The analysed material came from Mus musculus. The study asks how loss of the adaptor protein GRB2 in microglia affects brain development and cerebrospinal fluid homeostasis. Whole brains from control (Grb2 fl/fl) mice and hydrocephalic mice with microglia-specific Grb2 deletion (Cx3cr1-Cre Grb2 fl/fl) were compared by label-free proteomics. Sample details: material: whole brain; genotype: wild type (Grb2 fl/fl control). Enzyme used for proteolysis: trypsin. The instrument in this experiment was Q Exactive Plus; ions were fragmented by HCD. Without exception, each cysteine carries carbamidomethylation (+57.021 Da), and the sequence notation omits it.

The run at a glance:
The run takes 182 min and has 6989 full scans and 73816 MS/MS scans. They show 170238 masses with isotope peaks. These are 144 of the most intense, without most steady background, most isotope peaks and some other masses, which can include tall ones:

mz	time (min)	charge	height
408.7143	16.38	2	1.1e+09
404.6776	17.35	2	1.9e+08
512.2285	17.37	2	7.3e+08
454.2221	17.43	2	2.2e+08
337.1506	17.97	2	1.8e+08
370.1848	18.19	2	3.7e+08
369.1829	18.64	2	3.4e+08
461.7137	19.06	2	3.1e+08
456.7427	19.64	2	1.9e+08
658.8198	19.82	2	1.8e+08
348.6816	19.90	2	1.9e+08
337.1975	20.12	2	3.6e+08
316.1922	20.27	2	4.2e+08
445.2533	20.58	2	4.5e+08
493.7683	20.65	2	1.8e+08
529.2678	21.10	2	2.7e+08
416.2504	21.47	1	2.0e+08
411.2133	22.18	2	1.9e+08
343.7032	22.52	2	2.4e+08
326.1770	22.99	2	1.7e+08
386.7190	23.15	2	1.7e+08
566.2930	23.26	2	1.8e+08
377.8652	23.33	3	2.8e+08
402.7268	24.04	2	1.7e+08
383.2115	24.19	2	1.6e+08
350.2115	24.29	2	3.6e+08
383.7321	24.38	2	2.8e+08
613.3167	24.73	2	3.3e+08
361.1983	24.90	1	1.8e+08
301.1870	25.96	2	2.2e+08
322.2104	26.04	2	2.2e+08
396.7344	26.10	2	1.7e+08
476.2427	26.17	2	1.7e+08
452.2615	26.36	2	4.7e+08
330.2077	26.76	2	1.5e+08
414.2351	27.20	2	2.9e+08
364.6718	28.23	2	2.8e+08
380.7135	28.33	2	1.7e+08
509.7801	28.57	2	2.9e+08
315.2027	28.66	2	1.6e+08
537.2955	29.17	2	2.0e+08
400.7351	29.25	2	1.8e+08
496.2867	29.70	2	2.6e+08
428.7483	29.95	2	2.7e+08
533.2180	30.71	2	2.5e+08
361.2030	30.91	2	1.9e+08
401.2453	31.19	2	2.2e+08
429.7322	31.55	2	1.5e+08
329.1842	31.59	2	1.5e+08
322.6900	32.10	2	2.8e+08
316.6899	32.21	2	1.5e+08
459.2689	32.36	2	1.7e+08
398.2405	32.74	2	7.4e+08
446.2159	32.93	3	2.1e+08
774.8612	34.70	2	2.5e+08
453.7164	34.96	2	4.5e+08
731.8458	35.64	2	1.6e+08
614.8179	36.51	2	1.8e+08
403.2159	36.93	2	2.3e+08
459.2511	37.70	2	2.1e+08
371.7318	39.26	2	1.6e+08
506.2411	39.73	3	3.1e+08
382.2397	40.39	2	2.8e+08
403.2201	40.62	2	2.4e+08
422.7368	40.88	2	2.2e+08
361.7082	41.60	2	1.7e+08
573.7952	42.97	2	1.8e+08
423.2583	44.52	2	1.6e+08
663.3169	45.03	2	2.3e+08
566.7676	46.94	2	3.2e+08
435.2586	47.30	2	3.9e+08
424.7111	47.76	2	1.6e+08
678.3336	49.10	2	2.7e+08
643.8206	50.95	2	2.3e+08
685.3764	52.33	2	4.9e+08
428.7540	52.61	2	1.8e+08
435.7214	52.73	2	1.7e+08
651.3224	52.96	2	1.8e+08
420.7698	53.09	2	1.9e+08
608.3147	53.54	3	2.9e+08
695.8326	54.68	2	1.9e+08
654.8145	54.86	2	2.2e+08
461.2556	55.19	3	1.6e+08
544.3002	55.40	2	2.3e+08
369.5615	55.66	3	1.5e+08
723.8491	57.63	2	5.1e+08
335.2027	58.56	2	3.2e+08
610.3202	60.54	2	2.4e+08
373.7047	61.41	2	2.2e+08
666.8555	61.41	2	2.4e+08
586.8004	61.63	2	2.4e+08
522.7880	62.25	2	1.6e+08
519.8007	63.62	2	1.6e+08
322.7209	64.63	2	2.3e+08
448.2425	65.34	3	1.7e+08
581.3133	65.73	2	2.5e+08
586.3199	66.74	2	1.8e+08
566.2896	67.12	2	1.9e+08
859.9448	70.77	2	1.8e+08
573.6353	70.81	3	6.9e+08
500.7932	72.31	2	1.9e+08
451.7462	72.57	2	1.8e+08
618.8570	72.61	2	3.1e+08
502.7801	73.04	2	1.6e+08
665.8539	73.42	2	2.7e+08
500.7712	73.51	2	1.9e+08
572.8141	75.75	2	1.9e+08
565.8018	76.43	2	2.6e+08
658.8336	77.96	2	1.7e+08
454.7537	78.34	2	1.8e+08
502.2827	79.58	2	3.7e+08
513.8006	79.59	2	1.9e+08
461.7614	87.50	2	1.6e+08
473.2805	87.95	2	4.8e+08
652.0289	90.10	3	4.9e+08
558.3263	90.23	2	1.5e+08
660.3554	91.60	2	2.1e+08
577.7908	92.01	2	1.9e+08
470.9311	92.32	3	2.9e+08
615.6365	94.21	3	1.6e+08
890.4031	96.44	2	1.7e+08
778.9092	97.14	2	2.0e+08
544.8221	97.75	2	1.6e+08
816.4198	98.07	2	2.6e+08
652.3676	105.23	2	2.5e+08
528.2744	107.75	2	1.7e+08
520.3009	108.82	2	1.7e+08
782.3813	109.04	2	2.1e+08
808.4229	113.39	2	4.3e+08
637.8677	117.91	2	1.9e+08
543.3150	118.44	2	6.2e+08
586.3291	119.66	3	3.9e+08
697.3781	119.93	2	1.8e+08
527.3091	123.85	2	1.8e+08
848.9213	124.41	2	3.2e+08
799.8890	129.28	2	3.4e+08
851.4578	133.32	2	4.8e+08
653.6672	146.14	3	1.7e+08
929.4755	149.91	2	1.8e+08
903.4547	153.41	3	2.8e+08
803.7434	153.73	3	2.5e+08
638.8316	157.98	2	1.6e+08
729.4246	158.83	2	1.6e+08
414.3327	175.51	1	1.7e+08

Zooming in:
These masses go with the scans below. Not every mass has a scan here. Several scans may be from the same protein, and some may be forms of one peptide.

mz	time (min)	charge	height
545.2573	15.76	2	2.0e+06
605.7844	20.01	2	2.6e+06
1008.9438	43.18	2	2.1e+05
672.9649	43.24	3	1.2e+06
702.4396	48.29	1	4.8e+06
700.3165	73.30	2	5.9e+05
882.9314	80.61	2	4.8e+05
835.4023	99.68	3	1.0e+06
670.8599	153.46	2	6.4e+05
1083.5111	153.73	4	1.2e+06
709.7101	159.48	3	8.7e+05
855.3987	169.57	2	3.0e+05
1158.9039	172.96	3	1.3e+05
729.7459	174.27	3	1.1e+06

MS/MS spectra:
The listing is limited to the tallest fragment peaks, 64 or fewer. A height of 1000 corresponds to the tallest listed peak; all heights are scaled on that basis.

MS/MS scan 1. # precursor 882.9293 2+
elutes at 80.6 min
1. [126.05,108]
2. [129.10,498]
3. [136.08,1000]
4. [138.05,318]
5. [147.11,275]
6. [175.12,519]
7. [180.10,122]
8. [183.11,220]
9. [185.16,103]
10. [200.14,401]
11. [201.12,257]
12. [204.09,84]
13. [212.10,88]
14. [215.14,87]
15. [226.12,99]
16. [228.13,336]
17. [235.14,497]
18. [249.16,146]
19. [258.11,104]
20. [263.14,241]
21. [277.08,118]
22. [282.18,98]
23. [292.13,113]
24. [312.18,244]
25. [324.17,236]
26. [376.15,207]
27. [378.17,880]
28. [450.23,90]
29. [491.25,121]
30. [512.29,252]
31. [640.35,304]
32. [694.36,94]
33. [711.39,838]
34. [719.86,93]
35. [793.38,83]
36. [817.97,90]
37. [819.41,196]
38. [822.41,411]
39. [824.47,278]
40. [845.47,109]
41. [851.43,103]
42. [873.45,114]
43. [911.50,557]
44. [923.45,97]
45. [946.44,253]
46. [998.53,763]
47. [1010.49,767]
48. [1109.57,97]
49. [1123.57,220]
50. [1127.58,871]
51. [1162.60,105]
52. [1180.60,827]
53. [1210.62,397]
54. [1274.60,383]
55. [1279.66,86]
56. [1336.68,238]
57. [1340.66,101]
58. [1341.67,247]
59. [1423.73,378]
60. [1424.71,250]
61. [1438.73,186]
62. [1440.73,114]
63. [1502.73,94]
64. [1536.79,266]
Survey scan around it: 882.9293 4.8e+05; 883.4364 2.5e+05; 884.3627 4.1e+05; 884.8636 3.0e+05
Sequence: YVDLM[Oxidation]ESSIAQSIHR (confident)
From: Calcium-dependent secretion activator 1 (Cadps, Q80TJ1)
Interpreted peaks: imm(Y) 136.08, y1+ 175.12, internal SI-H2O 183.11, internal SI 201.12, a2+ 235.14, b2+ 263.14, internal M[Oxidation]E 277.08, y2+ 312.18, internal DLM[Oxidation] 376.15, b3+ 378.17, b4+ 491.25, y4+ 512.29, y5+ 640.35, y12++ 694.36, y6+ 711.39, y7+ 824.47, y8+ 911.50, y9+ 998.53, y10-H2O+ 1109.57, y10+ 1127.58, y11-CH4SO+ 1210.62, y11+ 1274.60, y13-CH4SO+ 1438.73, y13+ 1502.73

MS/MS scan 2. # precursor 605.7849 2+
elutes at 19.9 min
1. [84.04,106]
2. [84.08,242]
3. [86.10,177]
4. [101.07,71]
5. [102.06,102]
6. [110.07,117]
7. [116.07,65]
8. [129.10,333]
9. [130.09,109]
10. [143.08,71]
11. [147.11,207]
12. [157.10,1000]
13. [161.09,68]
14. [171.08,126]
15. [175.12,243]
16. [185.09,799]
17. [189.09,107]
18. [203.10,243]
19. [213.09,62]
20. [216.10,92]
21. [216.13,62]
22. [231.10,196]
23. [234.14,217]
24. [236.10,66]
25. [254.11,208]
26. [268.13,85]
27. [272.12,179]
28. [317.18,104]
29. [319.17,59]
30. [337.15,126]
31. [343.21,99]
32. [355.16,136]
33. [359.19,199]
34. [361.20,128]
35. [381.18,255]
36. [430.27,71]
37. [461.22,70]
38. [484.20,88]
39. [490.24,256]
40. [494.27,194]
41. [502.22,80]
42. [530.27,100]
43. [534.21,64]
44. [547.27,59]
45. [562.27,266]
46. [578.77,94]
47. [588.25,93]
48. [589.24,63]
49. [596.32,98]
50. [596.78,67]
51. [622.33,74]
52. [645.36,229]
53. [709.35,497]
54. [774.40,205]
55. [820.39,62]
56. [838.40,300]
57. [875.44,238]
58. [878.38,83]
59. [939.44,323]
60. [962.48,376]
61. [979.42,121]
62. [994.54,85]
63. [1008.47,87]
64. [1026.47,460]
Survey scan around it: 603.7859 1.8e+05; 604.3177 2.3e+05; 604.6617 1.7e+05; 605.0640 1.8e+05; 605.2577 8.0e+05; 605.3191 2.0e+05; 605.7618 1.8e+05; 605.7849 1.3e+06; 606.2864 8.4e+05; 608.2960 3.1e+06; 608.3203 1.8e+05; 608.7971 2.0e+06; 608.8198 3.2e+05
Sequence: SPSTESQLM[Oxidation]SK (confident)
From: Beta-adducin (Add2, Q9QYB8)
Interpreted peaks: imm(E-H2O) 84.04, imm(K-NH3) 84.08, imm(L/I) 86.10, imm(Q) 101.07, imm(E) 102.06, y1-H2O+ 129.10, y1-NH3+ 130.09, y1+ 147.11, a2+ 157.10, internal ST-CO 161.09, internal ST-H2O 171.08, b2+ 185.09, internal ST 189.09, internal TE-CO 203.10, internal TE-H2O 213.09, internal SQ 216.10, y2-H2O+ 216.13, internal TE 231.10, y2+ 234.14, b3-H2O+ 254.11, b3+ 272.12, y3-CH4SO+ 317.18, b4-H2O+ 355.16, y3+ 381.18, y4-CH4SO+ 430.27, y8-H2O++ 461.22, b5-H2O+ 484.20, y4+ 494.27, b5+ 502.22, y10-CH4SO++ 530.27, y10++ 562.27, parent-H2O++ 596.78, y5+ 622.33, y6-CH4SO+ 645.36, y6+ 709.35, y7-CH4SO+ 774.40, y7-H2O+ 820.39, y7+ 838.40, y8-CH4SO+ 875.44, y8+ 939.44, y9-CH4SO+ 962.48, y9-H2O+ 1008.47, y9+ 1026.47

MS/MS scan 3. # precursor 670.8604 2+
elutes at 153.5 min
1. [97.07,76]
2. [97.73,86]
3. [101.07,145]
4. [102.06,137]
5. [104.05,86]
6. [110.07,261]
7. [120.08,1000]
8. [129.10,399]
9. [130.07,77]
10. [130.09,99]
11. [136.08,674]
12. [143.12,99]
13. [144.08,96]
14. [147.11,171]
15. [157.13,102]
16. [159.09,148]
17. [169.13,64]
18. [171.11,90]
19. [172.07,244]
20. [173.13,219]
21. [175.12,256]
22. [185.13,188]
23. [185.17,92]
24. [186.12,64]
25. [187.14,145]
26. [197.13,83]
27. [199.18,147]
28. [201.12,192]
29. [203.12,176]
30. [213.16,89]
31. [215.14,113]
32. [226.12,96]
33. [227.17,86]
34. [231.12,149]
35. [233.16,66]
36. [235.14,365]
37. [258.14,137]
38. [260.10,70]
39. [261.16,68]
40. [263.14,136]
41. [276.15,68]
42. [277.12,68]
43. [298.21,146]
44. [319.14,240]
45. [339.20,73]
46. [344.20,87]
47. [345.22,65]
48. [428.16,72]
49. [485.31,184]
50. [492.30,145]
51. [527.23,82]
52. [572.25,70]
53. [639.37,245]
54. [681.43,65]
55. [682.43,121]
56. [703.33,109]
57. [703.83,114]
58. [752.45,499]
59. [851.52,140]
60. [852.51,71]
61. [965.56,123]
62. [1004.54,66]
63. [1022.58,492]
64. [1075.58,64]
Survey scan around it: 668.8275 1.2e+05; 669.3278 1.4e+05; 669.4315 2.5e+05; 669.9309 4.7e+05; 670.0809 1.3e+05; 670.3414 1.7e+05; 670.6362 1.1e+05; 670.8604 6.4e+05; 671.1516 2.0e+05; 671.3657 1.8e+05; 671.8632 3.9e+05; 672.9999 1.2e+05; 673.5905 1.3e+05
Sequence: NGFGNVLFFGLR (confident)
From: Mitochondrial nicotinamide adenine dinucleotide transporter SLC25A51 (Slc25a51, Q5HZI9)
Interpreted peaks: imm(F) 120.08, a2+ 144.08, b2+ 172.07, y1+ 175.12, b3+ 319.14, y3+ 345.22, y4+ 492.30, b6-NH3+ 572.25, y6+ 752.45, y7+ 851.52, y8+ 965.56, y9+ 1022.58

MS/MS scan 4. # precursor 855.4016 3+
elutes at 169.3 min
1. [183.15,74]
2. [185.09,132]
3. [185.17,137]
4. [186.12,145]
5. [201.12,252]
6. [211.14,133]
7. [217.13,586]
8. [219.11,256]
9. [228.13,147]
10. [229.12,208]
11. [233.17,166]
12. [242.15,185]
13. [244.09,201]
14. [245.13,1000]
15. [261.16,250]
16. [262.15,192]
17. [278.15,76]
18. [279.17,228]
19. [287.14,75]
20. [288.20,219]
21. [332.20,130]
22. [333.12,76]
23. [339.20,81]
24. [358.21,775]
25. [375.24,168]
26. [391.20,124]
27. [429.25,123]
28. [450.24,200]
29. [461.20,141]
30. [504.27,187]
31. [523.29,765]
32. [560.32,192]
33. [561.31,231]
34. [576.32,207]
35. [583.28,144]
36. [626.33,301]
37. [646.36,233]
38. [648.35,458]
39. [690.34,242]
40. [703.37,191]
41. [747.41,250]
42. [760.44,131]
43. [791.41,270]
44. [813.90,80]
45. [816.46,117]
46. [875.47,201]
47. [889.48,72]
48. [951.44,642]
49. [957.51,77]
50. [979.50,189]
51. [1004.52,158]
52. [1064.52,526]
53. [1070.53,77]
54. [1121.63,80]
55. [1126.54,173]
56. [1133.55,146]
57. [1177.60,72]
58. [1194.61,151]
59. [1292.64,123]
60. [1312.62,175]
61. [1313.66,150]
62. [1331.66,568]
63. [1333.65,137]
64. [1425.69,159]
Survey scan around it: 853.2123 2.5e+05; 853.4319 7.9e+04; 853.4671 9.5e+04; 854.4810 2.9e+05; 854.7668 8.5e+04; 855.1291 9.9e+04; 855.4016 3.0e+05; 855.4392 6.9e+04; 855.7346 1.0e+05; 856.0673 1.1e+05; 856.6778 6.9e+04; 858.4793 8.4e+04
Sequence: LFDQWYNSSMNIICTWLTDR via the M+1 peak (leaning); LFDQWYNSSMN[Deamidated]IICTWLTDR (doubtful)
From: Calcium-dependent secretion activator 1 (Cadps, Q80TJ1)
Interpreted peaks for the first candidate: a2+ 233.17, b2+ 261.16, y3+ 391.20, y4+ 504.27, y6+ 791.41, y7+ 951.44, y8+ 1064.52, y9+ 1177.60

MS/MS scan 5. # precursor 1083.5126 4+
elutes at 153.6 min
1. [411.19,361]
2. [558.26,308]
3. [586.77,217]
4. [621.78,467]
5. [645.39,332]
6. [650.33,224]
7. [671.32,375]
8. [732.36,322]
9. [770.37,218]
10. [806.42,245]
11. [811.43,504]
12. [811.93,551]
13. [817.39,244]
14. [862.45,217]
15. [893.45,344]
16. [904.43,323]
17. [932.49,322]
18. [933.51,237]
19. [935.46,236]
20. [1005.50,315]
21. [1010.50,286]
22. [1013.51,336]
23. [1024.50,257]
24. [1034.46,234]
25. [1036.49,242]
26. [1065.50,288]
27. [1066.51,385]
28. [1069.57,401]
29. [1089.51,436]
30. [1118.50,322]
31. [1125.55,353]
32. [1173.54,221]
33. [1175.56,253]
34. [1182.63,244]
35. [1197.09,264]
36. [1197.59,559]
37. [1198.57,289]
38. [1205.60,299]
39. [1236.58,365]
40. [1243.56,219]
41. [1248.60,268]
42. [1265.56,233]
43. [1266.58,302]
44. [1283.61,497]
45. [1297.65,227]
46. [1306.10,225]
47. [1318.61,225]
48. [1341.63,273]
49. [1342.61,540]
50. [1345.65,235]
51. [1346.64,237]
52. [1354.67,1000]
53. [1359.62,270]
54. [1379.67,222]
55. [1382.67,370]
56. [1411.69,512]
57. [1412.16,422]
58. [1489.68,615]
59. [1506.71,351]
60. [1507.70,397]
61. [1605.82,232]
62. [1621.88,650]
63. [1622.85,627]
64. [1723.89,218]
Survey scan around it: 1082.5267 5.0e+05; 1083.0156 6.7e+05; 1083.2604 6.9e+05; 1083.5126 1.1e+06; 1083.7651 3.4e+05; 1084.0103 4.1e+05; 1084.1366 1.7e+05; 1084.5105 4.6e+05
Sequence: QIADFMASTSHAVFPASSMNFSMM[Oxidation]TPINDLHTADSLNLAK via the M+3 peak (doubtful); QIADFMASTSHAVFPASSM[Oxidation]NFSMMTPIN[Deamidated]DLHTADSLNLAK via the M+2 peak (doubtful); QIADFMASTSHAVFPASSM[Oxidation]NFSMMTPINDLHTADSLNLAK via the M+3 peak (doubtful); QIADFMASTSHAVFPASSMNFSM[Oxidation]MTPINDLHTADSLNLAK via the M+3 peak (doubtful)
From: Beta-adducin (Add2, Q9QYB8), if the peptide is right
Interpreted peaks for the first candidate: b4-NH3+ 411.19, b5-NH3+ 558.26, b11-NH3++ 586.77, b12-H2O++ 621.78, y6+ 645.39, b13-H2O++ 671.32, y15++ 811.43, y15++ isotope 811.93, y9+ 932.49, y17++ 935.46, b10-H2O+ 1034.46, y10+ 1069.57, y11+ 1182.63, b12-NH3+ 1243.56, y24-H2O++ 1318.61, b13-H2O+ 1341.63, b13-NH3+ 1342.61, b13+ 1359.62, y13+ 1411.69, b14-NH3+ 1489.68, b14+ 1506.71, b14+ isotope 1507.70, y15+ 1621.88

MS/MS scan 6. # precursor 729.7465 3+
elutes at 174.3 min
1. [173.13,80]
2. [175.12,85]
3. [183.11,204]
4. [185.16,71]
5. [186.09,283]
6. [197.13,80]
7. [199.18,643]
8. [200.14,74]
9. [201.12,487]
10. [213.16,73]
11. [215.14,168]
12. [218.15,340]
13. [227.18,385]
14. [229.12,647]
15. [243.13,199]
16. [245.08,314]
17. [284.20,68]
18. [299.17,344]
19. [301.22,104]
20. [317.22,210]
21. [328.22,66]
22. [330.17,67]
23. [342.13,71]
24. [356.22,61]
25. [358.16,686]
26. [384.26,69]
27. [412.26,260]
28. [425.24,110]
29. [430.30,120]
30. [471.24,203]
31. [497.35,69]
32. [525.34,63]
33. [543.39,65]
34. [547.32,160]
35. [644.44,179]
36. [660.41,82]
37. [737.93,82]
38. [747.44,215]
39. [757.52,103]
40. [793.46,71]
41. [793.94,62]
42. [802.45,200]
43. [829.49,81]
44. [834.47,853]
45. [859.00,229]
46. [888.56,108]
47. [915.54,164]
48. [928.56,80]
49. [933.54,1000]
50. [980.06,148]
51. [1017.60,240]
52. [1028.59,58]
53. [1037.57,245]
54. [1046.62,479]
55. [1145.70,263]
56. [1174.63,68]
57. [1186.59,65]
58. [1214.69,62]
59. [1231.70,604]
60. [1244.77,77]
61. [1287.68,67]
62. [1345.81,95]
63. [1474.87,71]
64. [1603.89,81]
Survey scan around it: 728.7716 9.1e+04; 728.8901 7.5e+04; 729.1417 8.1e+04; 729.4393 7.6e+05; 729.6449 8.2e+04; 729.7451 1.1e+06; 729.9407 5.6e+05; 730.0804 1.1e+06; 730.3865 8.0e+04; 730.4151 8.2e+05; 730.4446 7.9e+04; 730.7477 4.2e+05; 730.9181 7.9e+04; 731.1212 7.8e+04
Sequence: IDELIEETVKEMITLLVAK (confident)
From: Calcium-dependent secretion activator 1 (Cadps, Q80TJ1)
Interpreted peaks: internal LV-CO 185.16, internal IT-H2O 197.13, y2-H2O+ 200.14, a2+ 201.12, internal LV 213.16, internal IT 215.14, y2+ 218.15, b2+ 229.12, internal EL 243.13, internal DE 245.08, y3+ 317.22, internal ITL 328.22, a3+ 330.17, internal ELI 356.22, b3+ 358.16, y4+ 430.30, b4+ 471.24, y5+ 543.39, y6+ 644.44, y13++ 737.93, y7+ 757.52, y14-H2O++ 793.46, y14-NH3++ 793.94, y14++ 802.45, y15++ 859.00, y8+ 888.56, y16++ 915.54, y17++ 980.06, y9+ 1017.60, y18++ 1037.57, y10+ 1145.70, y11+ 1244.77, y12+ 1345.81, y13+ 1474.87, y14+ 1603.89
Looks chimeric with: LIGQIVSSITASLR, charge 2, m/z 729.44; its peaks: y1+ 175.12, b2+ 227.18, b3+ 284.20, b4+ 412.26, b5+ 525.34, y5+ 547.32, y7+ 747.44, y8+ 834.47, y9+ 933.54, y10+ 1046.62, y12+ 1231.70

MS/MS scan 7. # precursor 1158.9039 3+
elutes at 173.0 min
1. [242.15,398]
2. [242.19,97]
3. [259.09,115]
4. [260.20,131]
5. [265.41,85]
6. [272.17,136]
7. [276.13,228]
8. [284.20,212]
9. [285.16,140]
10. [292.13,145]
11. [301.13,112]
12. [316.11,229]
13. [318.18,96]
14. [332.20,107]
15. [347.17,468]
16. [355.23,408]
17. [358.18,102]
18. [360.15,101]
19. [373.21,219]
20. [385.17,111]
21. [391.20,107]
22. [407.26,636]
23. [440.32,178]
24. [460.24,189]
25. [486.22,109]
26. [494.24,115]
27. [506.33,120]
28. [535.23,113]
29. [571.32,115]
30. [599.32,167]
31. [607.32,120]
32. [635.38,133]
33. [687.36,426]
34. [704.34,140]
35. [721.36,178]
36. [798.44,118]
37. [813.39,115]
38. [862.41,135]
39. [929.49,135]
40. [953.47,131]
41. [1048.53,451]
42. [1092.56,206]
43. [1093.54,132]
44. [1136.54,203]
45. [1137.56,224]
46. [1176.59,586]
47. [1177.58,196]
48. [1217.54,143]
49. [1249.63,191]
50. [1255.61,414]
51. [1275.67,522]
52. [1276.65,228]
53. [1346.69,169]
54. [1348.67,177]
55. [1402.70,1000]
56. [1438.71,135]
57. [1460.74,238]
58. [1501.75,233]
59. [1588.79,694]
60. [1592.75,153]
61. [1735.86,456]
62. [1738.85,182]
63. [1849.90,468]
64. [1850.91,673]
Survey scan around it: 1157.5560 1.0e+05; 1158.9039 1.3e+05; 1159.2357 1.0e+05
Sequence: FQAFLNGETQIVADEAFMNAVQSYYEVFLK via the M+2 peak (confident)
From: Calcium-dependent secretion activator 1 (Cadps, Q80TJ1)
Interpreted peaks: internal QI 242.15, y2-H2O+ 242.19, y2+ 260.20, b2+ 276.13, internal IVA 284.20, internal LNG 285.16, internal ADE 316.11, internal AFL 332.20, b3+ 347.17, y3+ 407.26, b4+ 494.24, y4+ 506.33, b5+ 607.32, y5+ 635.38, b6-NH3+ 704.34, b6+ 721.36, y6+ 798.44, y8+ 1048.53, b10+ 1136.54, y9+ 1176.59, b11+ 1249.63, y10+ 1275.67, y11+ 1346.69, b13-NH3+ 1402.70, y12+ 1460.74, y14+ 1738.85

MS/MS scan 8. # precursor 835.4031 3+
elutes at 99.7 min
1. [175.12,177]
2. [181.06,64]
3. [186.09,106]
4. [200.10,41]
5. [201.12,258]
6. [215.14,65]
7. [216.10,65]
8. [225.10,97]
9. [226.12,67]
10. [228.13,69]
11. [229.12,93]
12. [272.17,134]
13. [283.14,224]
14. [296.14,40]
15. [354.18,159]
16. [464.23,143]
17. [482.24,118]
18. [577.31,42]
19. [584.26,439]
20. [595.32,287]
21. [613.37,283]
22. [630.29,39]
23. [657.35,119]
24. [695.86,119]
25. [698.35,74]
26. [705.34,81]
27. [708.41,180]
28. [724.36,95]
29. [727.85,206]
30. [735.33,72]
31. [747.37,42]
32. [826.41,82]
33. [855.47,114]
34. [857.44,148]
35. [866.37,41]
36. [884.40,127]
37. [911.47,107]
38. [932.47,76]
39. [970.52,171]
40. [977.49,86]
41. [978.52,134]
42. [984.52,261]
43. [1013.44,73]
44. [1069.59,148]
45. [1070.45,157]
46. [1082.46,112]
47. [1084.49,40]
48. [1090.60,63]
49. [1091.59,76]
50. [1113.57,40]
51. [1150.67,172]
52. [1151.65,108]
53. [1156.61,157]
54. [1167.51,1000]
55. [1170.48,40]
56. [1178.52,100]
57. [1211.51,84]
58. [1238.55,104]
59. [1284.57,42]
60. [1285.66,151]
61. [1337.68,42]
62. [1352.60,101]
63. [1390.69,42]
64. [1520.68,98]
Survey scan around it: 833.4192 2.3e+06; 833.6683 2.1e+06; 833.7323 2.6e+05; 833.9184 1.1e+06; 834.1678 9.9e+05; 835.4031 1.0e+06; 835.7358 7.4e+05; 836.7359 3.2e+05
Sequence: SHASVIIFEPANAPGECSGYIER (confident)
From: Paternally-expressed gene 3 protein (Peg3, Q3URU2)
Interpreted peaks: y1+ 175.12, internal AN 186.09, b2+ 225.10, internal APG 226.12, internal PAN 283.14, b3+ 296.14, y6-NH3++ 354.18, b5-H2O+ 464.23, b5+ 482.24, b6-H2O+ 577.31, y10++ 584.26, b6+ 595.32, b7+ 708.41, y6+ 724.36, b8+ 855.47, y7-H2O+ 866.37, y7+ 884.40, b9+ 984.52, y8+ 1013.44, y9+ 1070.45, y10+ 1167.51, y11+ 1238.55, b13+ 1337.68, y12+ 1352.60, y14+ 1520.68
Looks chimeric with: WAQESVIEDPELVR, charge 2, m/z 835.92; its peaks: y5+ 613.37, y7+ 857.44, y8+ 970.52, y9+ 1069.59, y10+ 1156.61, b11+ 1284.57, y11+ 1285.66

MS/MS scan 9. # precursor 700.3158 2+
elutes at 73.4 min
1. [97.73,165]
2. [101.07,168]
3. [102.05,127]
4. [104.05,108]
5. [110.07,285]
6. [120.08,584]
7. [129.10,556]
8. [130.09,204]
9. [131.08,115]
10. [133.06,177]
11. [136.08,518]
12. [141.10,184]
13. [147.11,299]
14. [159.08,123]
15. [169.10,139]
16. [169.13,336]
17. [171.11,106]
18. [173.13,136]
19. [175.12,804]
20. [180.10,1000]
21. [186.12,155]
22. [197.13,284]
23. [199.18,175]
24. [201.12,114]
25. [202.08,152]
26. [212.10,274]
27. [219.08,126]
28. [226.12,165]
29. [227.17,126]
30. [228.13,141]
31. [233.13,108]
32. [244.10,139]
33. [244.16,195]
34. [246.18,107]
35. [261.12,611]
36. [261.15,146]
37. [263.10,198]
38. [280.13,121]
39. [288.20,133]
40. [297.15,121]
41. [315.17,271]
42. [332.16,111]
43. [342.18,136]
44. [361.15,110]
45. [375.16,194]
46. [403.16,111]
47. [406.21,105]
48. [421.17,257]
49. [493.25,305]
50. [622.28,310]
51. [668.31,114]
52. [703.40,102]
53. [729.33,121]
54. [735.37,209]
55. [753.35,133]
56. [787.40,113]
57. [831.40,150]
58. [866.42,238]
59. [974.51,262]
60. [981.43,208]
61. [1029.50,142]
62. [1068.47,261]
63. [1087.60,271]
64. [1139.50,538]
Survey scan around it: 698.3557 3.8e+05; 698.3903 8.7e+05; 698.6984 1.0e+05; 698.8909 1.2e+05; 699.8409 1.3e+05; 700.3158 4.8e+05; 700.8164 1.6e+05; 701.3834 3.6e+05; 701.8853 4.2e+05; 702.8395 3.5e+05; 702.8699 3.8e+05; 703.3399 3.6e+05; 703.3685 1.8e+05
Sequence: LM[Oxidation]ASDMIESCVK (confident)
From: Calcium-dependent secretion activator 1 (Cadps, Q80TJ1)
Interpreted peaks: imm(E) 102.05, imm(M) 104.05, y1-H2O+ 129.10, y1-NH3+ 130.09, y1+ 147.11, b2-CH4SO+ 197.13, a2+ 233.13, y2+ 246.18, b2+ 261.12, b3+ 332.16, y3+ 406.21, y4+ 493.25, y5+ 622.28, parent-CH4SO++ 668.31, y6+ 735.37, y7+ 866.42, y8+ 981.43, y9+ 1068.47, y10+ 1139.50

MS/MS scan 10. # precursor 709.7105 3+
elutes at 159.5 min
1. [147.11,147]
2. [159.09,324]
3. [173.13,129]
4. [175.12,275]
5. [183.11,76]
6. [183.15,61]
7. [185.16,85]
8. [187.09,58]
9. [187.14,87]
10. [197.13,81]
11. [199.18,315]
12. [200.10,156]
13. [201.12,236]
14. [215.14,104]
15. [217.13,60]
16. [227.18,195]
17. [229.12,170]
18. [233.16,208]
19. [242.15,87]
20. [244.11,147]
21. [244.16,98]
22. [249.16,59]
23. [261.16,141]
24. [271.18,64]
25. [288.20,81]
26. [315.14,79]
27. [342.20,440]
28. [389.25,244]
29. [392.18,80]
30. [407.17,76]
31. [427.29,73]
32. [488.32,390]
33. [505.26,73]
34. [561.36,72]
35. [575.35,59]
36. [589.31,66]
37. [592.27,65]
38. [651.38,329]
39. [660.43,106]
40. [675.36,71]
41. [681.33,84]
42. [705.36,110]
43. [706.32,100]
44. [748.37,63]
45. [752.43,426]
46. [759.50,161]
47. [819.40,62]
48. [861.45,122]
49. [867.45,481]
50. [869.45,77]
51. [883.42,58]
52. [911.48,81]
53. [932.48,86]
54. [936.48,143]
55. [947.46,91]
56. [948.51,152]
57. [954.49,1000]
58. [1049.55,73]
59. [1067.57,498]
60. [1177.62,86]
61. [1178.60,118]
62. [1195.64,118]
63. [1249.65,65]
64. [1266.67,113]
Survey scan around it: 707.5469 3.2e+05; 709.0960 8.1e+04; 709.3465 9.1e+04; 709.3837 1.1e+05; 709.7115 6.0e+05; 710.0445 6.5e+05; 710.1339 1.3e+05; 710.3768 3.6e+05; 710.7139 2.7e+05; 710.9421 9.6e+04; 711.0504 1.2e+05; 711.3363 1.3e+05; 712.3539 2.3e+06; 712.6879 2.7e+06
Sequence: LLDLYGWAQLSDTYVTLR (confident)
From: Beta-adducin (Add2, Q9QYB8)
Interpreted peaks: imm(W) 159.09, internal LS-CO 173.13, y1+ 175.12, internal LS-H2O 183.11, internal TL-CO 187.14, internal TL-H2O 197.13, a2+ 199.18, internal AQ 200.10, internal LS 201.12, internal TL 215.14, b2+ 227.18, internal LD 229.12, internal QL 242.15, internal GW 244.11, y2-NH3+ 271.18, y2+ 288.20, internal GWA 315.14, b3+ 342.20, y3+ 389.25, internal DLY 392.18, internal YGW 407.17, y4+ 488.32, internal LDLY 505.26, y5+ 651.38, y6+ 752.43, b7+ 861.45, y7+ 867.45, b8+ 932.48, y8-H2O+ 936.48, y8+ 954.49, y9-H2O+ 1049.55, y9+ 1067.57, y10-H2O+ 1177.62, y10-NH3+ 1178.60, y10+ 1195.64, y11-NH3+ 1249.65, y11+ 1266.67

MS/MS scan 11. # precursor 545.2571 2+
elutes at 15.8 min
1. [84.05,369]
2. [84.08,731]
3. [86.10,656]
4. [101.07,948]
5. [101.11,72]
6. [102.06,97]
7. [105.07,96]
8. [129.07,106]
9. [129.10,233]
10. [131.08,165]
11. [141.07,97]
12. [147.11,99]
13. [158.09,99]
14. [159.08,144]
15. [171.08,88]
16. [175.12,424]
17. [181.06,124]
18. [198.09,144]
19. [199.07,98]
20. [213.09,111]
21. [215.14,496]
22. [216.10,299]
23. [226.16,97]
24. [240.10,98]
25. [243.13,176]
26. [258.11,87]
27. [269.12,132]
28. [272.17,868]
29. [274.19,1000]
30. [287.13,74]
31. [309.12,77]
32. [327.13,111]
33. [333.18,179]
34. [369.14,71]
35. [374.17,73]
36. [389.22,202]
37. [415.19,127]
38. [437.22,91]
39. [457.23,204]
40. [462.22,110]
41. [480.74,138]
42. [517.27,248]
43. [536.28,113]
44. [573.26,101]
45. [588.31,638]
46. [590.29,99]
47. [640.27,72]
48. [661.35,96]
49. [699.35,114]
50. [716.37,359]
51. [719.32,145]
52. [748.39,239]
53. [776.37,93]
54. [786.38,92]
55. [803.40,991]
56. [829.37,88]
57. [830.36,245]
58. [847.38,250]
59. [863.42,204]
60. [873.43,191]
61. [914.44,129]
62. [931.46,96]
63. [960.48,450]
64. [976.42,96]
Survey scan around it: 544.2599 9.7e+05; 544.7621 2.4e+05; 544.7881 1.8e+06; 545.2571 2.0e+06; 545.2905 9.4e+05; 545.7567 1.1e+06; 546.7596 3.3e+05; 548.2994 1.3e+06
Sequence: LEQEQEGEK (confident)
From: Beta-adducin (Add2, Q9QYB8)
Interpreted peaks: imm(E-H2O) 84.05, imm(K-NH3) 84.08, imm(L/I) 86.10, imm(Q) 101.07, imm(K) 101.11, imm(E) 102.06, y1-H2O+ 129.10, y1+ 147.11, a2+ 215.14, b2+ 243.13, y3+ 333.18, y7-H2O++ 415.19, y4+ 462.22, y5-NH3+ 573.26, y6+ 719.32, y7-H2O+ 829.37, y7-NH3+ 830.36, y7+ 847.38, y8+ 976.42

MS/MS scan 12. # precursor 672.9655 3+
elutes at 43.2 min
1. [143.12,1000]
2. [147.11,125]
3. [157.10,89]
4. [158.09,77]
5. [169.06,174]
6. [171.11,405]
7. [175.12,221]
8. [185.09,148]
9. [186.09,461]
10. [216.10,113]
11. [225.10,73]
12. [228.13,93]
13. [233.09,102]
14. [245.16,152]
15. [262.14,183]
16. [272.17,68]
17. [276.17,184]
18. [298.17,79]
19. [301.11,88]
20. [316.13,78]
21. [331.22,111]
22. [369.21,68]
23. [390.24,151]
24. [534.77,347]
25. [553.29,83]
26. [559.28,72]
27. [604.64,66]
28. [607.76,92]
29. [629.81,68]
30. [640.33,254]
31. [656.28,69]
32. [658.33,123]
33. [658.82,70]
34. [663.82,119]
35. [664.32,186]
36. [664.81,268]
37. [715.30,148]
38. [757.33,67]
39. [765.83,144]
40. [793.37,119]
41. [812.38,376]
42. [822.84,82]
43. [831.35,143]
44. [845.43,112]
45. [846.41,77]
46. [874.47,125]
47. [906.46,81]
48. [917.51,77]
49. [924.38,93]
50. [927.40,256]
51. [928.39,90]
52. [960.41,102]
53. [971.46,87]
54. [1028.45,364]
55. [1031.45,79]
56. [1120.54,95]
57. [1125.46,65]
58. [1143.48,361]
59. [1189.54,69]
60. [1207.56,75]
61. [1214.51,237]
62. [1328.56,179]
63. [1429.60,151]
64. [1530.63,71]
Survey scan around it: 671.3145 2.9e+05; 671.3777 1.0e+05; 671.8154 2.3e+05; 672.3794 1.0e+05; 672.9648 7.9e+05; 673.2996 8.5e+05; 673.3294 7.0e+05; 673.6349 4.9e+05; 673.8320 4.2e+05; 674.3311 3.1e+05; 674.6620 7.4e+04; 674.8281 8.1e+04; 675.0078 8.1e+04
Sequence: GLGQMTTNADTDGDSYKDK (confident)
From: Beta-adducin (Add2, Q9QYB8)
Interpreted peaks: a2+ 143.12, y1+ 147.11, internal GQ-CO 158.09, b2+ 171.11, internal GQ 186.09, internal TN 216.10, b3+ 228.13, internal MT 233.09, y2+ 262.14, internal NAD 301.11, y3+ 390.24, y4+ 553.29, y11++ 607.76, y5+ 640.33, y13++ 715.30, y14++ 765.83, y7+ 812.38, y15-NH3++ 822.84, y15++ 831.35, y8+ 927.40, y9+ 1028.45, y10-H2O+ 1125.46, y10+ 1143.48, y11+ 1214.51, y12+ 1328.56, y13+ 1429.60, y14+ 1530.63

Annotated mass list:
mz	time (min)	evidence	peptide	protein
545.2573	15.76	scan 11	LEQEQEGEK	Add2
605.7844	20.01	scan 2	SPSTESQLM[Oxidation]SK	Add2
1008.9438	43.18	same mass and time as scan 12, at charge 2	GLGQMTTNADTDGDSYKDK	Add2
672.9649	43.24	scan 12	GLGQMTTNADTDGDSYKDK	Add2
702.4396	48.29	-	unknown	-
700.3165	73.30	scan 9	LM[Oxidation]ASDMIESCVK	Cadps
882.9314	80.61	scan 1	YVDLM[Oxidation]ESSIAQSIHR	Cadps
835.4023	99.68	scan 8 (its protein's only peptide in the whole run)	SHASVIIFEPANAPGECSGYIER	Peg3 (rests on one peptide)
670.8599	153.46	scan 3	NGFGNVLFFGLR	Slc25a51
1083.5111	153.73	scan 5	QIADFMASTSHAVFPASSMNFSMM[Oxidation]TPINDLHTADSLNLAK via the M+3 peak (only a guess)	Add2, if the peptide is right
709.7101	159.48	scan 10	LLDLYGWAQLSDTYVTLR	Add2
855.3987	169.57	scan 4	LFDQWYNSSMNIICTWLTDR via the M+1 peak (uncertain)	Cadps
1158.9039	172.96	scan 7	FQAFLNGETQIVADEAFMNAVQSYYEVFLK via the M+2 peak	Cadps
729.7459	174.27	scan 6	IDELIEETVKEMITLLVAK	Cadps

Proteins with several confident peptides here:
- Scans 1, 4, 6, 7 and 9: 5 peptides of Calcium-dependent secretion activator 1 (Cadps, Q80TJ1). These scans cover residues 158-187, 986-1000, 1100-1111, 1168-1186 and 1259-1278 of its 1355 residues.
- Scans 2, 10, 11 and 12: 4 peptides of Beta-adducin (Add2, Q9QYB8). These scans cover residues 143-160, 530-540, 577-585 and 664-682 of its 725 residues. Scan 5 may belong here too.